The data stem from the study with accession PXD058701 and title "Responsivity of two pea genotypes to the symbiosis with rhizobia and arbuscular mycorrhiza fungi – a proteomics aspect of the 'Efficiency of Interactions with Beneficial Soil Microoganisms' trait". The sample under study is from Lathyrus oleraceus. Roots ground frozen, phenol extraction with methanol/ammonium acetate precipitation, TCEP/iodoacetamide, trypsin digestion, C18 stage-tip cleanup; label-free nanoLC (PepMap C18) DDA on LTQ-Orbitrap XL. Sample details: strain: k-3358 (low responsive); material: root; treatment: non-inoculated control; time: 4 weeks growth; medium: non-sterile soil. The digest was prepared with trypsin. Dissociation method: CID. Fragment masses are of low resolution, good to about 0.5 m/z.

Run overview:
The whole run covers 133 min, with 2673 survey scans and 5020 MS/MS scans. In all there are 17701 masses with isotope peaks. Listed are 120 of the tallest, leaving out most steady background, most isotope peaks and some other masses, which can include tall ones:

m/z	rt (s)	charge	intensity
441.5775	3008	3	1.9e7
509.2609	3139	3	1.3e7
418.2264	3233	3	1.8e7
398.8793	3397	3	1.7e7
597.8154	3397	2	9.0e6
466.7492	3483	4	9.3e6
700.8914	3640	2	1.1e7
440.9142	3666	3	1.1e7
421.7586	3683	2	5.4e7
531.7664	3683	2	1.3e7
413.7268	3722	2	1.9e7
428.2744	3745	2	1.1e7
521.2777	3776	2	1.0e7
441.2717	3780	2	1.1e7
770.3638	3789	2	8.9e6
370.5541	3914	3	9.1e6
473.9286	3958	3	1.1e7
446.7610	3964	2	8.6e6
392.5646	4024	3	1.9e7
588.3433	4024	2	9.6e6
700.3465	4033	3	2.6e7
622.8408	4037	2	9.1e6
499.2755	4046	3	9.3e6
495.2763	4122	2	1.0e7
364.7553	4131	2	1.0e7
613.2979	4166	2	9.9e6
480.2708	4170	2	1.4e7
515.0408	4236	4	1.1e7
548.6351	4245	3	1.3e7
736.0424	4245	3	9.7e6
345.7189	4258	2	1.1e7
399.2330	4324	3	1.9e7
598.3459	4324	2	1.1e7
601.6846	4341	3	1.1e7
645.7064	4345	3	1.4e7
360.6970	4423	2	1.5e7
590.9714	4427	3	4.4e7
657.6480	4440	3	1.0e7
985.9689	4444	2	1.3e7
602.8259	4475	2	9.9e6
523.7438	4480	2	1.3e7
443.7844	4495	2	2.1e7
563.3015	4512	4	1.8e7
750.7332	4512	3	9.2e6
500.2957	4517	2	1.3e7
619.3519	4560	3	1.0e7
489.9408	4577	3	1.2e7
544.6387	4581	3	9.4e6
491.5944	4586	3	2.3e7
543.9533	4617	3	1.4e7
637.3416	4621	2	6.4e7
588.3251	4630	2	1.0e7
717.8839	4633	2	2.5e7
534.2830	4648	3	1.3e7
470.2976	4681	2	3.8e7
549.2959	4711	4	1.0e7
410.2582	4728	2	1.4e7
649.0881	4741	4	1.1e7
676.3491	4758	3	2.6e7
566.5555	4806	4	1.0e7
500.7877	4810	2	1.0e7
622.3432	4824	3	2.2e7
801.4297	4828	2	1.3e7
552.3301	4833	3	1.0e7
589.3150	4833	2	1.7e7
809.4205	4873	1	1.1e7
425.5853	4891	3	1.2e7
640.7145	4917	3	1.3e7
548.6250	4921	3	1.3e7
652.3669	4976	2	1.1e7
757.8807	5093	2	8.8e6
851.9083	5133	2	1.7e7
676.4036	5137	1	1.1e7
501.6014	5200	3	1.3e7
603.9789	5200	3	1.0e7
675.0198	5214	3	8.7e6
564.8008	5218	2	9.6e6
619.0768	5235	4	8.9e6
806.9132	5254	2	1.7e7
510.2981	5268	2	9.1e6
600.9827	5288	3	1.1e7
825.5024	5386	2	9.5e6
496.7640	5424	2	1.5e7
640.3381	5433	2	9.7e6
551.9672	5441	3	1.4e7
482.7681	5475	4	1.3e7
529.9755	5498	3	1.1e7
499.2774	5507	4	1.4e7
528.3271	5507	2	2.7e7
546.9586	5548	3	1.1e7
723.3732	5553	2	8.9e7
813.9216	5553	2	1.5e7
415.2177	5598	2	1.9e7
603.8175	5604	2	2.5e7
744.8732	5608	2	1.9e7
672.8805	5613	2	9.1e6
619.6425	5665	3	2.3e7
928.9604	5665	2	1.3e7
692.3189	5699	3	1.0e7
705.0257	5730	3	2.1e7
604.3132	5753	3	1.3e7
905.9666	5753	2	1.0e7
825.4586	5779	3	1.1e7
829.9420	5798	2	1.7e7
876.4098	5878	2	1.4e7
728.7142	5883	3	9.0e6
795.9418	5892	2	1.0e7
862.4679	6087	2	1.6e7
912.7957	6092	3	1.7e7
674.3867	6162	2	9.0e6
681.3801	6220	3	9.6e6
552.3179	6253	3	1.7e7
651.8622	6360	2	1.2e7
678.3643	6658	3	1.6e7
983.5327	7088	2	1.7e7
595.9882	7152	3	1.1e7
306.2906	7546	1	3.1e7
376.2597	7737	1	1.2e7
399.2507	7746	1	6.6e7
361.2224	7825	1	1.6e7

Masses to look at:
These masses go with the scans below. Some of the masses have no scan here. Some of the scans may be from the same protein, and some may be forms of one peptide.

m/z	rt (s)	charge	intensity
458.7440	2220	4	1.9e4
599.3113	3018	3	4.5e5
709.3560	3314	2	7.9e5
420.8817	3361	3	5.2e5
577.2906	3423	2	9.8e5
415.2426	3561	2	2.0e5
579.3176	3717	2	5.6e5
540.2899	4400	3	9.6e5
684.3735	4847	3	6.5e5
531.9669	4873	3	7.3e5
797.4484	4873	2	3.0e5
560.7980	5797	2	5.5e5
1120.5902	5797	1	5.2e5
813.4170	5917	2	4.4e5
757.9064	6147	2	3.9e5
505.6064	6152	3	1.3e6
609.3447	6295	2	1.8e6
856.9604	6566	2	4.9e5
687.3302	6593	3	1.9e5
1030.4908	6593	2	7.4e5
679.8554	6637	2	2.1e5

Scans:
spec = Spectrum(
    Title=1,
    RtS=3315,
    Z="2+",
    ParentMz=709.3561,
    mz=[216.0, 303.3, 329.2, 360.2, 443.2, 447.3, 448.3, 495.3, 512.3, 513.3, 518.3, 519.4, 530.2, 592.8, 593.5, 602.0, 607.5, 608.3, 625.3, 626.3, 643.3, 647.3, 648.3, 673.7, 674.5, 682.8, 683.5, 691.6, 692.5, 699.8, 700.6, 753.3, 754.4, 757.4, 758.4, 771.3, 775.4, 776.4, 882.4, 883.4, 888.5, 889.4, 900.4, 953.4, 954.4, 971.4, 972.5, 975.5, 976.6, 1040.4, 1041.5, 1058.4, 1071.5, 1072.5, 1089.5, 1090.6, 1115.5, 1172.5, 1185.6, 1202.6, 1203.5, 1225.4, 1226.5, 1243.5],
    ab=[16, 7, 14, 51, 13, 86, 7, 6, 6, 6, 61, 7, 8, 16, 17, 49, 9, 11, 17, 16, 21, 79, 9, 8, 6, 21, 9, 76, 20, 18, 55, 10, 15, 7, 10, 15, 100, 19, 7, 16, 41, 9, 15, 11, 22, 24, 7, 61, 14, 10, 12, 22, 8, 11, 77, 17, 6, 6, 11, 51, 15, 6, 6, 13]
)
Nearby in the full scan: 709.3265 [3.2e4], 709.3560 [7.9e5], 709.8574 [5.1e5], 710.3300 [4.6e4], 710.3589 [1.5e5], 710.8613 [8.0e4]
Interpreted peaks: 216.0: b_2, 303.3: y_3, 329.2: b_3, 360.2: y_4, 443.2: b_4, 447.3: y_5, 448.3: y_5 iso1, 512.3: b_5-H2O, 518.3: y_6, 519.4: y_6 iso1, 530.2: b_5, 602.0: y_12++, 625.3: b_6-H2O, 643.3: b_6, 647.3: y_7, 648.3: y_7 iso1, 700.6: prec-H2O++, 754.4: b_7-NH3, 757.4: y_8-H2O, 771.3: b_7, 775.4: y_8, 776.4: y_8 iso1, 882.4: b_8-H2O, 883.4: b_8-NH3, 888.5: y_9, 889.4: y_9 iso1, 900.4: b_8, 954.4: b_9-NH3, 971.4: b_9, 972.5: b_9 iso1, 975.5: y_10, 976.6: y_10 iso1, 1041.5: b_10-NH3, 1058.4: b_10, 1072.5: y_11-NH3, 1089.5: y_11, 1090.6: y_11 iso1, 1115.5: b_11, 1172.5: b_12, 1185.6: y_12-NH3, 1202.6: y_12, 1203.5: y_12 iso1, 1225.4: b_13-H2O, 1226.5: b_13-NH3, 1243.5: b_13
Likeliest peptide: SQLNSLQEASGGAR (near certain, 99%)
From: Acetyltransferase component of pyruvate dehydrogenase complex (KIW84_045811, A0A9D5AXP6)

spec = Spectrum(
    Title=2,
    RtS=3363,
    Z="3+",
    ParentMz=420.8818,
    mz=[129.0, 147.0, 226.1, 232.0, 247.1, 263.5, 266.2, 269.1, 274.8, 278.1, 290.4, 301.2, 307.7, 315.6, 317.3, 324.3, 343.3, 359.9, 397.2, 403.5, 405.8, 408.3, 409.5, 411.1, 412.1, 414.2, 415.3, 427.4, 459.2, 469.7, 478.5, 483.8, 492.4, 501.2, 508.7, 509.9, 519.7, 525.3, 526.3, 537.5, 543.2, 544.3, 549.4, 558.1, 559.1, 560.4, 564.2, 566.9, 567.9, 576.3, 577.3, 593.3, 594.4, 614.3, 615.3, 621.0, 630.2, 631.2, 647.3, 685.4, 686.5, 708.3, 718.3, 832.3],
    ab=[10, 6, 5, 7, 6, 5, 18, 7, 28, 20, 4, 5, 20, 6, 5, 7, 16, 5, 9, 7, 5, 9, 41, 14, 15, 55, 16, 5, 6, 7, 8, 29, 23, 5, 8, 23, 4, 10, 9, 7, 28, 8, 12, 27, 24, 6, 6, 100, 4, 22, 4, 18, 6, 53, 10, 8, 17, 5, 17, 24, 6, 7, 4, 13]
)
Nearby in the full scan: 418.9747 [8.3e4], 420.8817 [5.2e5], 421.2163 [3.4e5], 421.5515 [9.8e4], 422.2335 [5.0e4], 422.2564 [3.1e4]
Interpreted peaks: 129.0: y_1-H2O, 147.0: y_1, 226.1: b_2-NH3, 278.1: y_2, 307.7: y_5++, 324.3: b_5++, 343.3: y_6++, 359.9: b_6++, 397.2: y_3-H2O, 411.1: b_3-H2O, 412.1: b_3-NH3, 492.4: b_8++, 509.9: y_8++, 525.3: y_4-H2O, 543.2: y_4, 544.3: y_4 iso1, 566.9: y_9++, 576.3: b_4, 577.3: b_4 iso1, 614.3: y_5, 615.3: y_5 iso1, 647.3: b_5, 685.4: y_6, 686.5: y_6 iso1, 718.3: b_6, 832.3: y_7
Likeliest peptide: KNWFAAQHMK (near certain, 99%)
From: Cytochrome b-c1 complex subunit 7 (KIW84_060807, A0A9D4W0N2)

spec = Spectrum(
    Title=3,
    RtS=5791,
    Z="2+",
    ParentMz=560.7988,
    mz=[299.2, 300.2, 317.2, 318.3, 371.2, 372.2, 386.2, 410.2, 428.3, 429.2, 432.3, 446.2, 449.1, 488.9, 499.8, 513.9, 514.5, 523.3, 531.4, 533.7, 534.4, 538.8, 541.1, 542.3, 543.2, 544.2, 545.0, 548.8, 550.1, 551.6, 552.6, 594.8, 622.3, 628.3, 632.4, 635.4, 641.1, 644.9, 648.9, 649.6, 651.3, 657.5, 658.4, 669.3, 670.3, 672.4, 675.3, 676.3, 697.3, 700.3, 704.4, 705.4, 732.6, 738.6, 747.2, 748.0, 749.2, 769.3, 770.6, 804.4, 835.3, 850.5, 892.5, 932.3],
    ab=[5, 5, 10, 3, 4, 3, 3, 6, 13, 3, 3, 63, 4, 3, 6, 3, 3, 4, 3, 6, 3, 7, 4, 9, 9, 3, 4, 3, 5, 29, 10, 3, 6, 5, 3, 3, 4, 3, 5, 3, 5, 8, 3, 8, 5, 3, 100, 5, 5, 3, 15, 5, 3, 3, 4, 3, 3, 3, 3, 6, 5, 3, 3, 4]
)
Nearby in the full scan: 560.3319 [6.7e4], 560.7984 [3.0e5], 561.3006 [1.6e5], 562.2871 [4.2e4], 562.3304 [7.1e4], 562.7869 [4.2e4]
Interpreted peaks: 317.2: y_3, 428.3: y_4-H2O, 446.2: y_4, 449.1: b_4, 542.3: y_5-NH3, 551.6: prec-H2O++, 672.4: y_6, 675.3: b_6, 676.3: b_6 iso1, 804.4: b_7
Likeliest peptide: LGDYLIEQGL (near certain, 99%)
From: Profilin (KIW84_070526, A0A9D4VGF9)

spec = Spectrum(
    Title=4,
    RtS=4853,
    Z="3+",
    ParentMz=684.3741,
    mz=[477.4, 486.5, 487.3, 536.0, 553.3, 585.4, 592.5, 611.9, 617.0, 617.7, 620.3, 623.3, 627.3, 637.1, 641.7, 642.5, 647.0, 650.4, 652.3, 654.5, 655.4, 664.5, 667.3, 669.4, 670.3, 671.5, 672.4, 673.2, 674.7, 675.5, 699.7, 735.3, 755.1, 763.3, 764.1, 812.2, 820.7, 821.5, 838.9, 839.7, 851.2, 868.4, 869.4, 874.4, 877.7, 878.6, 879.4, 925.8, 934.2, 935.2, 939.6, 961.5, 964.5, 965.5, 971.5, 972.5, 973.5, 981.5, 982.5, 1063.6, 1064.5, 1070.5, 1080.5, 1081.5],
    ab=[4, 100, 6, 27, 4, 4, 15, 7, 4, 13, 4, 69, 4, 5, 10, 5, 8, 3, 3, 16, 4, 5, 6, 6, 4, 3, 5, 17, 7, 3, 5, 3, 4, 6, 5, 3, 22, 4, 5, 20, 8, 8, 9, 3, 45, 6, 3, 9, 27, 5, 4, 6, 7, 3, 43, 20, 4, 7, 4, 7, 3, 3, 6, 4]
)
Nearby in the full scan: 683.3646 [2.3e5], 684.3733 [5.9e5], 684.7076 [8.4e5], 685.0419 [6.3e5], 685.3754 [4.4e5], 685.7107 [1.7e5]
Interpreted peaks: 486.5: y_8++, 536.0: y_9++, 553.3: y_4, 592.5: y_10++, 623.3: y_16+++, 647.0: y_17+++, 654.5: y_5 or b_6, 763.3: y_13++, 820.7: y_14++, 868.4: b_8, 874.4: y_7, 877.7: y_15++, 934.2: y_16++, 971.5: y_8, 972.5: y_8 iso1, 981.5: b_9, 982.5: b_9 iso1, 1070.5: y_9, 1080.5: b_10, 1081.5: b_10 iso1
Likeliest peptide: LALNNQDVIVPGYTHLQR (near certain, 99%)
From: argininosuccinate lyase (KIW84_051596, A0A9D5AG87)

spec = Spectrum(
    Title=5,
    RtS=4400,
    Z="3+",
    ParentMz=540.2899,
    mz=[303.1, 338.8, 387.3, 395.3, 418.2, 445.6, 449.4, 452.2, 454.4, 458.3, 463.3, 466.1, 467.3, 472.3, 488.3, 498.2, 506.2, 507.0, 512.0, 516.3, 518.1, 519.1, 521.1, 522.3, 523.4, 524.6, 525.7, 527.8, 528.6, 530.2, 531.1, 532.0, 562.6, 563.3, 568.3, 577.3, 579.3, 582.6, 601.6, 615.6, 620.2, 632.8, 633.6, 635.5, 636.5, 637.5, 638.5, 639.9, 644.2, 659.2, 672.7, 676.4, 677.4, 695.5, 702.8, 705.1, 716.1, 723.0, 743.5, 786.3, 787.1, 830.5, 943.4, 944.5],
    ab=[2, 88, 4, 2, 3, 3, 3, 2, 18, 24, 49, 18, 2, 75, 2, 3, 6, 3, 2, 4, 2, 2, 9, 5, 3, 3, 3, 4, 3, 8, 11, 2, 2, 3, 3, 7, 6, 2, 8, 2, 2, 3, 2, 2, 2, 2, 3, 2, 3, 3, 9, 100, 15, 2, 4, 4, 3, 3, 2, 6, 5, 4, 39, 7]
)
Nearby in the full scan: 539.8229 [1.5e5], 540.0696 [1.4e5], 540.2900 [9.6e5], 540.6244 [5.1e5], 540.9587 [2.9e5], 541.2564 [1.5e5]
Interpreted peaks: 303.1: y_2, 338.8: y_5++, 463.3: b_9-H2O++, 466.1: y_3, 467.3: y_3 iso1, 472.3: b_9++, 516.3: b_4, 521.1: b_10++, 579.3: y_4, 676.4: y_5, 677.4: y_5 iso1, 830.5: b_8, 943.4: b_9, 944.5: b_9 iso1
Likeliest peptide: TERESLGGLPLYQR (near certain, 99%)
From: Cytochrome b-c1 complex subunit 7 (KIW84_060807, A0A9D4W0N2)

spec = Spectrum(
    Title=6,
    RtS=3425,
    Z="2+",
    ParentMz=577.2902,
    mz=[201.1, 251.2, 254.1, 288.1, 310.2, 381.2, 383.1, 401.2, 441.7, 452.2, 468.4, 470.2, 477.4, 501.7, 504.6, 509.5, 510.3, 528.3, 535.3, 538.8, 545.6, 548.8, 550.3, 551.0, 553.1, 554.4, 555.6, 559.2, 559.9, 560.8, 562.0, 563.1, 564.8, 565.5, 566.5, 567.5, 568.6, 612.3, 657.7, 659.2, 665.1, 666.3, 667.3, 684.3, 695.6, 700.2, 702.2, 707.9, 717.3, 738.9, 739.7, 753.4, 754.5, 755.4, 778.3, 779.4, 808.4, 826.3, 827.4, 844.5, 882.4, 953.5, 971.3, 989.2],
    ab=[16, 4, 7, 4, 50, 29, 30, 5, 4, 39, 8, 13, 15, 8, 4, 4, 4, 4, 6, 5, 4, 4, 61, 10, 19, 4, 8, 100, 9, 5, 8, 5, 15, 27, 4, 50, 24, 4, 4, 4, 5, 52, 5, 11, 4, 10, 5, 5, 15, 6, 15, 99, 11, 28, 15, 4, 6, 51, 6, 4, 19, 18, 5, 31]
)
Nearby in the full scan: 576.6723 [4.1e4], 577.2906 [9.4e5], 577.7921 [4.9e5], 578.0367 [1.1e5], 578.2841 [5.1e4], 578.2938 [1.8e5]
Interpreted peaks: 201.1: b_2, 254.1: b_3-H2O, 310.2: y_2, 381.2: y_3, 383.1: b_4-H2O, 401.2: b_4, 441.7: y_8++, 452.2: y_4, 468.4: y_9-H2O++, 470.2: b_5-H2O, 477.4: y_9++, 565.5: y_5, 566.5: y_5 iso1, 666.3: y_6, 667.3: y_6 iso1, 684.3: b_7-H2O, 702.2: b_7, 753.4: y_7, 754.5: y_7 iso1, 755.4: b_8-H2O, 844.5: b_9, 882.4: y_8, 953.5: y_9
Likeliest peptide: EAAESTLAAYK (near certain, 99%)
From: 14-3-3 domain-containing protein (KIW84_051690, A0A9D4WQ46)

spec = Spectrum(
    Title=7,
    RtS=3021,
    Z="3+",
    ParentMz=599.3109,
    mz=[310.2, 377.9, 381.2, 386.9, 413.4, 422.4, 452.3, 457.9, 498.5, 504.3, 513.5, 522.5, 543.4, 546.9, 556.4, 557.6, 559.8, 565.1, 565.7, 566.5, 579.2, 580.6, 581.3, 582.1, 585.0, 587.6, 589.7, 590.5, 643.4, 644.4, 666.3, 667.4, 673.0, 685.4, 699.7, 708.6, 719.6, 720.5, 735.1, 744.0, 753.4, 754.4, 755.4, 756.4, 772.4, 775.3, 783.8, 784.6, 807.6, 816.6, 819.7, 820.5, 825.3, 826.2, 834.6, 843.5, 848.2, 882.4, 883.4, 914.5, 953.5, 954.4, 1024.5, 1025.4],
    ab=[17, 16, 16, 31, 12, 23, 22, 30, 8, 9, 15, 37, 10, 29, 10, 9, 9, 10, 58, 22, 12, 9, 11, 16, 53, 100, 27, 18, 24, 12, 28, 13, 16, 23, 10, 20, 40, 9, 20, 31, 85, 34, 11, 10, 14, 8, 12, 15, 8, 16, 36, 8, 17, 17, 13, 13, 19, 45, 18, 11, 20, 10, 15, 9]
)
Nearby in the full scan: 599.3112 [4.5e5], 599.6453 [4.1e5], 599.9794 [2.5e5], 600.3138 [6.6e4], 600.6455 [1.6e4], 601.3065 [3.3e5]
Compared with scan 6, the neutral mass is about 642.35 Da heavier. Recurring here: that scan's y_2, y_3, y_4, y_6, y_7, y_8 and y_9. Shifted by that mass: that scan's b_2 to 843.5 (b_8 here).
Interpreted peaks: 310.2: y_2, 381.2: y_3, 386.9: b_7++, 452.3: y_4, 457.9: b_9++, 522.5: b_10++, 565.7: b_11++, 643.4: b_6, 644.4: b_6 iso1, 666.3: y_6, 667.4: y_6 iso1, 673.0: b_13++, 708.6: b_14++, 719.6: y_13++, 744.0: b_15++, 753.4: y_7, 754.4: y_7 iso1, 772.4: b_7, 783.8: y_14++, 819.7: y_15++, 825.3: b_16++, 843.5: b_8, 882.4: y_8, 883.4: y_8 iso1, 914.5: b_9, 953.5: y_9, 954.4: y_9 iso1, 1024.5: y_10, 1025.4: y_10 iso1
Likeliest peptide: TGAERKEAAESTLAAYK (near certain, 99%)
From: 14-3-3 domain-containing protein (KIW84_051690, A0A9D4WQ46)

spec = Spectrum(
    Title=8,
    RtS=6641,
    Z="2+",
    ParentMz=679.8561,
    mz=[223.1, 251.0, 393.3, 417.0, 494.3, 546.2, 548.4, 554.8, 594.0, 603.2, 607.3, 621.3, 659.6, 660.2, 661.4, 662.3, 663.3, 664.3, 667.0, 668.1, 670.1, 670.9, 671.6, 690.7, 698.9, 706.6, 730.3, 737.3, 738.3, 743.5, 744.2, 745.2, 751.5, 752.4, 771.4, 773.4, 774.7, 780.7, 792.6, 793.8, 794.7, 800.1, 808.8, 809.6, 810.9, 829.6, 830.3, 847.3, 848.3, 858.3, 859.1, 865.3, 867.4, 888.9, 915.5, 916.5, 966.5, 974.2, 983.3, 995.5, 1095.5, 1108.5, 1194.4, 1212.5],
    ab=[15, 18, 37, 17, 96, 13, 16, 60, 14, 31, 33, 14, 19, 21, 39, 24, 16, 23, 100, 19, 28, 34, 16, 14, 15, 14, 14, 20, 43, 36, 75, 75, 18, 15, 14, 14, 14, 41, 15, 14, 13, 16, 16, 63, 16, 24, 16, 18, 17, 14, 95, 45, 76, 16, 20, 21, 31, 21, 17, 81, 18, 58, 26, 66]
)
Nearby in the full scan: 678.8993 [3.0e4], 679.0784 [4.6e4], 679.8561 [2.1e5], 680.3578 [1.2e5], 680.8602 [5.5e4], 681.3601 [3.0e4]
Interpreted peaks: 223.1: a_2, 251.0: b_2, 393.3: y_3, 494.3: y_4, 554.8: y_9++, 603.2: b_5-H2O, 607.3: y_5, 621.3: b_5, 670.9: prec-H2O++, 738.3: y_6, 847.3: b_7-H2O, 865.3: b_7, 867.4: y_7, 966.5: b_8, 995.5: y_8, 1095.5: b_9-H2O, 1108.5: y_9, 1212.5: b_10
Likeliest peptide: SYLQEMLTFVK (near certain, 99%)
From: Cytochrome b-c1 complex subunit 7 (KIW84_060807, A0A9D4W0N2)

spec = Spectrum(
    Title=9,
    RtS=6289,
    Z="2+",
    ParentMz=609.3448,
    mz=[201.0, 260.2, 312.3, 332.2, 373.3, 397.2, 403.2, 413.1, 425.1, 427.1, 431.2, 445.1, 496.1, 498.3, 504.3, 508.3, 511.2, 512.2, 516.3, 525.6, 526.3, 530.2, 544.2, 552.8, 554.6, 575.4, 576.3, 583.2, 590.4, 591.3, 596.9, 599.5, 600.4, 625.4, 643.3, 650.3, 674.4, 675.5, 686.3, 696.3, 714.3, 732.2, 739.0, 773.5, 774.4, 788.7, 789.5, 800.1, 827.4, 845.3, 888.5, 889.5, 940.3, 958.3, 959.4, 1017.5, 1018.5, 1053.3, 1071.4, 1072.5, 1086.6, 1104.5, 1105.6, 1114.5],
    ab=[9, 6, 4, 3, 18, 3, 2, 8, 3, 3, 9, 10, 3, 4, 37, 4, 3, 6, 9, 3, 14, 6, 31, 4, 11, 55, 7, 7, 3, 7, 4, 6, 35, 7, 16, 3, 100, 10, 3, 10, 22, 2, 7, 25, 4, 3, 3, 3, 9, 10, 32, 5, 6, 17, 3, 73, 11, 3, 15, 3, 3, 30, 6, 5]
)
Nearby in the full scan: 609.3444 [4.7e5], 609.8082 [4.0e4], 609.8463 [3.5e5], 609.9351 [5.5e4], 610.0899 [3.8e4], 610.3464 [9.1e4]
Interpreted peaks: 201.0: b_2, 260.2: y_2, 312.3: b_3-H2O, 373.3: y_3, 427.1: b_4-H2O, 445.1: b_4, 504.3: y_4, 526.3: b_5-H2O, 544.2: b_5, 552.8: y_10++, 575.4: y_5, 576.3: y_5 iso1, 600.4: prec-H2O++, 625.4: b_6-H2O, 643.3: b_6, 674.4: y_6, 675.5: y_6 iso1, 686.3: a_7, 696.3: b_7-H2O, 714.3: b_7, 773.5: y_7, 774.4: y_7 iso1, 827.4: b_8-H2O, 845.3: b_8, 888.5: y_8, 889.5: y_8 iso1, 940.3: b_9-H2O, 958.3: b_9, 959.4: b_9 iso1, 1017.5: y_9, 1018.5: y_9 iso1, 1071.4: b_10, 1072.5: b_10 iso1, 1086.6: y_10-H2O, 1104.5: y_10, 1105.6: y_10 iso1
Likeliest peptide: ISEDVVAMLLK (near certain, 99%)
From: V-type proton ATPase subunit G (KIW84_061941, A0A9D4W3V5)

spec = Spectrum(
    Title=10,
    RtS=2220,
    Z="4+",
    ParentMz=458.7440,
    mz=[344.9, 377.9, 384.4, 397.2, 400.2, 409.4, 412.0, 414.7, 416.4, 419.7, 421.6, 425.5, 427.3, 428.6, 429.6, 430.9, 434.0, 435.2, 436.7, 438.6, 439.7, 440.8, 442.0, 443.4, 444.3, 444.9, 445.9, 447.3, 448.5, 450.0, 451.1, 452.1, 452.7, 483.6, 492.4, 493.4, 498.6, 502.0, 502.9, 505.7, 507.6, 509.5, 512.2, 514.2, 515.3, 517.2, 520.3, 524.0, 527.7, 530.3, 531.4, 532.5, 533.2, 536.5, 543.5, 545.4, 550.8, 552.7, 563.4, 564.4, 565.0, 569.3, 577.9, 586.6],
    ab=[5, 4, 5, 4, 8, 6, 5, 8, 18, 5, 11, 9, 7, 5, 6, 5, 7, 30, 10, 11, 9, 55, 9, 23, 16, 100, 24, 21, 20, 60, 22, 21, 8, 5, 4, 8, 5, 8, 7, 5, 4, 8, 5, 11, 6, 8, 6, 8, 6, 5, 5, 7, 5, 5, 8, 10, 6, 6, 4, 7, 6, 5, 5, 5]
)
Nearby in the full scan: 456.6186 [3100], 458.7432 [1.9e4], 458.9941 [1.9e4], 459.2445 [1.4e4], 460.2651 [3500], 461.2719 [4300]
Interpreted peaks: none
Likeliest peptide: unidentified

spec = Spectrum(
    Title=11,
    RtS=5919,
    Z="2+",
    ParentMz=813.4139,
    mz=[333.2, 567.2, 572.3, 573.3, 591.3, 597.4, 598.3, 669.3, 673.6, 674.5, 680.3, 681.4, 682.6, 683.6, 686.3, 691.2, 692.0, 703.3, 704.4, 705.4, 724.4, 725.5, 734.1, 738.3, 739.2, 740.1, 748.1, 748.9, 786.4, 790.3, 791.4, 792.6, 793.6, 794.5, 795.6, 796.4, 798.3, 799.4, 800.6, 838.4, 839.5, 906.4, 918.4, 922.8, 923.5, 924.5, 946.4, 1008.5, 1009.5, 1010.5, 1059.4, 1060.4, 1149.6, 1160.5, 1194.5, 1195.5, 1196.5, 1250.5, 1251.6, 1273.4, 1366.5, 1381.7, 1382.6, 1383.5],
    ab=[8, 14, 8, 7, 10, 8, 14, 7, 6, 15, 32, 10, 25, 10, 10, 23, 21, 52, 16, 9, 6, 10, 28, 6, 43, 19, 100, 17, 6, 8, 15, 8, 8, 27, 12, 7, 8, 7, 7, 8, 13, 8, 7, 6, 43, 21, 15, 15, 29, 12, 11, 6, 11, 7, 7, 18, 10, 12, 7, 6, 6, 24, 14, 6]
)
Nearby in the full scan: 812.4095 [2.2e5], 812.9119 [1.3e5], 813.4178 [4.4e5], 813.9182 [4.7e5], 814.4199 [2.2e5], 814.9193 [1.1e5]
Interpreted peaks: 567.2: b_5, 680.3: b_6, 681.4: b_6 iso1, 703.3: y_6, 704.4: y_6 iso1, 748.1: b_13++, 791.4: b_7-H2O, 792.6: b_7-H2O iso1, 906.4: b_8-NH3, 923.5: b_8, 924.5: b_8 iso1, 946.4: y_8, 1059.4: y_9, 1060.4: y_9 iso1, 1149.6: b_10, 1250.5: b_11, 1251.6: b_11 iso1, 1381.7: b_12, 1382.6: b_12 iso1
Likeliest peptide: AFKGYIENPETMLL (near certain, 98%)
From: Acetyltransferase component of pyruvate dehydrogenase complex (KIW84_045811, A0A9D5AXP6)

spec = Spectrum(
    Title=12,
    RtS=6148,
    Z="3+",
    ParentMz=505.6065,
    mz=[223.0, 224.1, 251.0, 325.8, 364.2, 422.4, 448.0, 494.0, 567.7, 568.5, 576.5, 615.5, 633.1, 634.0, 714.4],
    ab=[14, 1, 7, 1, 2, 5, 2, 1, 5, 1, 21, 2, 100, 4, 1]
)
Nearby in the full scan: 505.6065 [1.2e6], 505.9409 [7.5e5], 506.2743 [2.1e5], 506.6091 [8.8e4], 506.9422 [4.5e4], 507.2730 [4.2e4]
Interpreted peaks: 223.0: a_2, 251.0: b_2, 422.4: y_10+++, 576.5: y_9++, 633.1: y_10++
Likeliest peptide: SYLQEMLTFVKR (very likely, 90%)
From: Cytochrome b-c1 complex subunit 7 (KIW84_060807, A0A9D4W0N2)

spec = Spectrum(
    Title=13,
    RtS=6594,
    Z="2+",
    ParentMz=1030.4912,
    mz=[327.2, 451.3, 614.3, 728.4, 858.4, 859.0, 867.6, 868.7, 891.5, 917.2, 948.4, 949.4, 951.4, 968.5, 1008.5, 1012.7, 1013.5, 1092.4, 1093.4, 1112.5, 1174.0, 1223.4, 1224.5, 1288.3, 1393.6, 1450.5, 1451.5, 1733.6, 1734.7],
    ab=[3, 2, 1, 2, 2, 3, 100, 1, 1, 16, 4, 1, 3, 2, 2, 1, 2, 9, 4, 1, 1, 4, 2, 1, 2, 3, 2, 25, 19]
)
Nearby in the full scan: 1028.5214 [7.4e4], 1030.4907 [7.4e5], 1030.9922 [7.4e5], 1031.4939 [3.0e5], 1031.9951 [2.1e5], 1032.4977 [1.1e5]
Interpreted peaks: 327.2: b_3, 451.3: y_3, 614.3: y_4, 728.4: y_5, 867.6: y_15++, 891.5: y_6, 917.2: y_16++, 948.4: y_7, 949.4: y_7 iso1, 951.4: b_9-NH3, 968.5: b_9, 1008.5: b_10-NH3, 1092.4: y_9, 1093.4: y_9 iso1, 1112.5: b_11, 1223.4: y_10, 1224.5: y_10 iso1, 1393.6: y_12, 1450.5: y_13, 1451.5: y_13 iso1, 1733.6: y_15, 1734.7: y_15 iso1
Likeliest peptide: NLVPWGGLMGSGYNYFER (near certain, 99%)
From: a variant or close relative of PLAT domain-containing protein 1 (KIW84_052684, A0A9D4WNA3)

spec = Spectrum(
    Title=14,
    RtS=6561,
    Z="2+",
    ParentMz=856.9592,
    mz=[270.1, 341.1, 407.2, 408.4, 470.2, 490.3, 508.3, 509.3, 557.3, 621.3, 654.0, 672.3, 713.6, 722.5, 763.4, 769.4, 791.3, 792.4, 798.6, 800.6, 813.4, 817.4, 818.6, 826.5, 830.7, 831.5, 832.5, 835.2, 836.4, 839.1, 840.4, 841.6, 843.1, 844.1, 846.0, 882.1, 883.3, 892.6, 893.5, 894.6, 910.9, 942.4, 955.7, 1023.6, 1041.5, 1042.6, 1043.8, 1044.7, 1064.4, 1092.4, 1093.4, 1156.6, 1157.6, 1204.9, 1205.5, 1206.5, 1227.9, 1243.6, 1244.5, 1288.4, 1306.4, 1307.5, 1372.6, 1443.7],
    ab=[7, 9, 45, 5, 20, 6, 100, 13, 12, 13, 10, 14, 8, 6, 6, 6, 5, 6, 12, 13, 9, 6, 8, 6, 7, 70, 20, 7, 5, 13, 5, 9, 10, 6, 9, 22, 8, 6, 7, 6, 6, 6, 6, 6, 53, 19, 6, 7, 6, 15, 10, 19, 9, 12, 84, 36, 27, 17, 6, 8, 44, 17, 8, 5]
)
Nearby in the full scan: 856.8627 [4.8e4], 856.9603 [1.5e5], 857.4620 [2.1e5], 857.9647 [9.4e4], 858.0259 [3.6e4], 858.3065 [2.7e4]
Interpreted peaks: 270.1: b_3, 341.1: b_4, 407.2: y_3, 408.4: y_3 iso1, 470.2: b_5, 490.3: y_4-H2O, 508.3: y_4, 509.3: y_4 iso1, 557.3: b_6, 621.3: y_5, 654.0: b_7-H2O, 672.3: b_7, 722.5: y_13++, 769.4: b_8, 800.6: y_15++, 813.4: y_7-H2O, 831.5: y_7, 832.5: y_7 iso1, 882.1: b_9, 883.3: b_9 iso1, 1023.6: y_9-H2O, 1041.5: y_9, 1042.6: y_9 iso1, 1092.4: b_11, 1093.4: b_11 iso1, 1156.6: y_10, 1157.6: y_10 iso1, 1205.5: b_12, 1206.5: b_12 iso1, 1243.6: y_11, 1244.5: y_11 iso1, 1306.4: b_13, 1307.5: b_13 iso1, 1372.6: y_12, 1443.7: y_13
Likeliest peptide: [Acetyl]-AGVAESDPIPLLTPYK (near certain, 99%)
From: 12-oxophytodienoate reductase 2 (KIW84_025556, A0A9D5BAX1)

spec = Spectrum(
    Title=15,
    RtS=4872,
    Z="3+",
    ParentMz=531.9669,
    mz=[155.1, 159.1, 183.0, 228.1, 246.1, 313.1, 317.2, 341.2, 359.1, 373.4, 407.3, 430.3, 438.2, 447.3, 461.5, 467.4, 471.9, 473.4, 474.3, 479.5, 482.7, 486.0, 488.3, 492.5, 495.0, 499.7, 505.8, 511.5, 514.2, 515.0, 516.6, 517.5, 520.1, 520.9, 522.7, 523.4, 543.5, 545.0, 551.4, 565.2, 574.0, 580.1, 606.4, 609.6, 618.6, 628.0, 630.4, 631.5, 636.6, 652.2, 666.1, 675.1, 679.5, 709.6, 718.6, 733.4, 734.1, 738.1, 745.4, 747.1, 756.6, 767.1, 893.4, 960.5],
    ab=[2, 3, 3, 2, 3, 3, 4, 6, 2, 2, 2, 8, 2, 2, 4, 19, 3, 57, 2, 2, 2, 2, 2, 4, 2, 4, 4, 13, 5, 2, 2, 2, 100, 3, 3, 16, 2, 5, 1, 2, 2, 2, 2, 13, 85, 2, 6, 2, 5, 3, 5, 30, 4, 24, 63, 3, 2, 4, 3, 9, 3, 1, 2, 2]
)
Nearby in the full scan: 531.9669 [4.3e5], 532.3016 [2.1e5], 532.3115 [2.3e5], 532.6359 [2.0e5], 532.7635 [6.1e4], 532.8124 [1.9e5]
Interpreted peaks: 159.1: b_2, 228.1: b_3-H2O, 246.1: b_3, 317.2: y_3, 341.2: b_4-H2O, 359.1: b_4, 430.3: y_4, 473.4: y_14-H2O+++ or b_10-H2O++, 543.5: y_5, 545.0: y_11++, 609.6: y_12-H2O++, 618.6: y_12++, 630.4: y_6, 631.5: y_6 iso1, 675.1: y_13++, 709.6: y_14-H2O++, 718.6: y_14++, 745.4: y_7, 747.1: y_15++, 960.5: y_10
Likeliest peptide: TGSIFKGGTDSIIGLK (near certain, 99%)
From: PLAT domain-containing protein 1 (KIW84_052684, A0A9D4WNA3)

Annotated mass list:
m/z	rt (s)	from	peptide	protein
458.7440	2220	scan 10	unassigned	-
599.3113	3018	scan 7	TGAERKEAAESTLAAYK	14-3-3 domain-containing protein (A0A9D4WQ46)
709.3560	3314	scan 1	SQLNSLQEASGGAR	Acetyltransferase component of pyruvate dehydrogenase complex (A0A9D5AXP6)
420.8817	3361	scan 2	KNWFAAQHMK	Cytochrome b-c1 complex subunit 7 (A0A9D4W0N2)
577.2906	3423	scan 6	EAAESTLAAYK	14-3-3 domain-containing protein (A0A9D4WQ46)
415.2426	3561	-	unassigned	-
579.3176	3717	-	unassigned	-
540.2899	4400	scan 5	TERESLGGLPLYQR	Cytochrome b-c1 complex subunit 7 (A0A9D4W0N2)
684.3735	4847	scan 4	LALNNQDVIVPGYTHLQR	argininosuccinate lyase (A0A9D5AG87)
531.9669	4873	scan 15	TGSIFKGGTDSIIGLK	PLAT domain-containing protein 1 (A0A9D4WNA3)
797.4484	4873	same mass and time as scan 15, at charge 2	TGSIFKGGTDSIIGLK	PLAT domain-containing protein 1 (A0A9D4WNA3)
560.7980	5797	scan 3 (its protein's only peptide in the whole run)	LGDYLIEQGL	Profilin (A0A9D4VGF9) (rests on one peptide)
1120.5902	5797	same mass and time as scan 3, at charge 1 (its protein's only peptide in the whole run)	LGDYLIEQGL	Profilin (A0A9D4VGF9) (rests on one peptide)
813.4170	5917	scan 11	AFKGYIENPETMLL	Acetyltransferase component of pyruvate dehydrogenase complex (A0A9D5AXP6)
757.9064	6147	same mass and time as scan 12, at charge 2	SYLQEMLTFVKR	Cytochrome b-c1 complex subunit 7 (A0A9D4W0N2)
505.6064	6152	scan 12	SYLQEMLTFVKR	Cytochrome b-c1 complex subunit 7 (A0A9D4W0N2)
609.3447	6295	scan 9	ISEDVVAMLLK	V-type proton ATPase subunit G (A0A9D4W3V5)
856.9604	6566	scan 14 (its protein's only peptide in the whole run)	[Acetyl]-AGVAESDPIPLLTPYK	12-oxophytodienoate reductase 2 (A0A9D5BAX1) (rests on one peptide)
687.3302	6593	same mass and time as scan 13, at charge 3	NLVPWGGLMGSGYNYFER	a variant or close relative of PLAT domain-containing protein 1 (A0A9D4WNA3)
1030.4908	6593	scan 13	NLVPWGGLMGSGYNYFER	a variant or close relative of PLAT domain-containing protein 1 (A0A9D4WNA3)
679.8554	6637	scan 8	SYLQEMLTFVK	Cytochrome b-c1 complex subunit 7 (A0A9D4W0N2)

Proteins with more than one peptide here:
- Scans 1 and 11: 2 peptides of Acetyltransferase component of pyruvate dehydrogenase complex (KIW84_045811, A0A9D5AXP6). These scans cover residues 360-373 and 535-548 of its 548 residues.
- Scans 2, 5, 8 and 12: 4 peptides of Cytochrome b-c1 complex subunit 7 (KIW84_060807, A0A9D4W0N2). These scans cover residues 13-22, 92-103 and 106-119 of its 122 residues.
- Scans 6 and 7: 2 peptides of 14-3-3 domain-containing protein (KIW84_051690, A0A9D4WQ46). These scans cover residues 143-159 of its 260 residues.
- Scans 13 and 15: 2 peptides of PLAT domain-containing protein 1 (KIW84_052684, A0A9D4WNA3) or of its close relatives.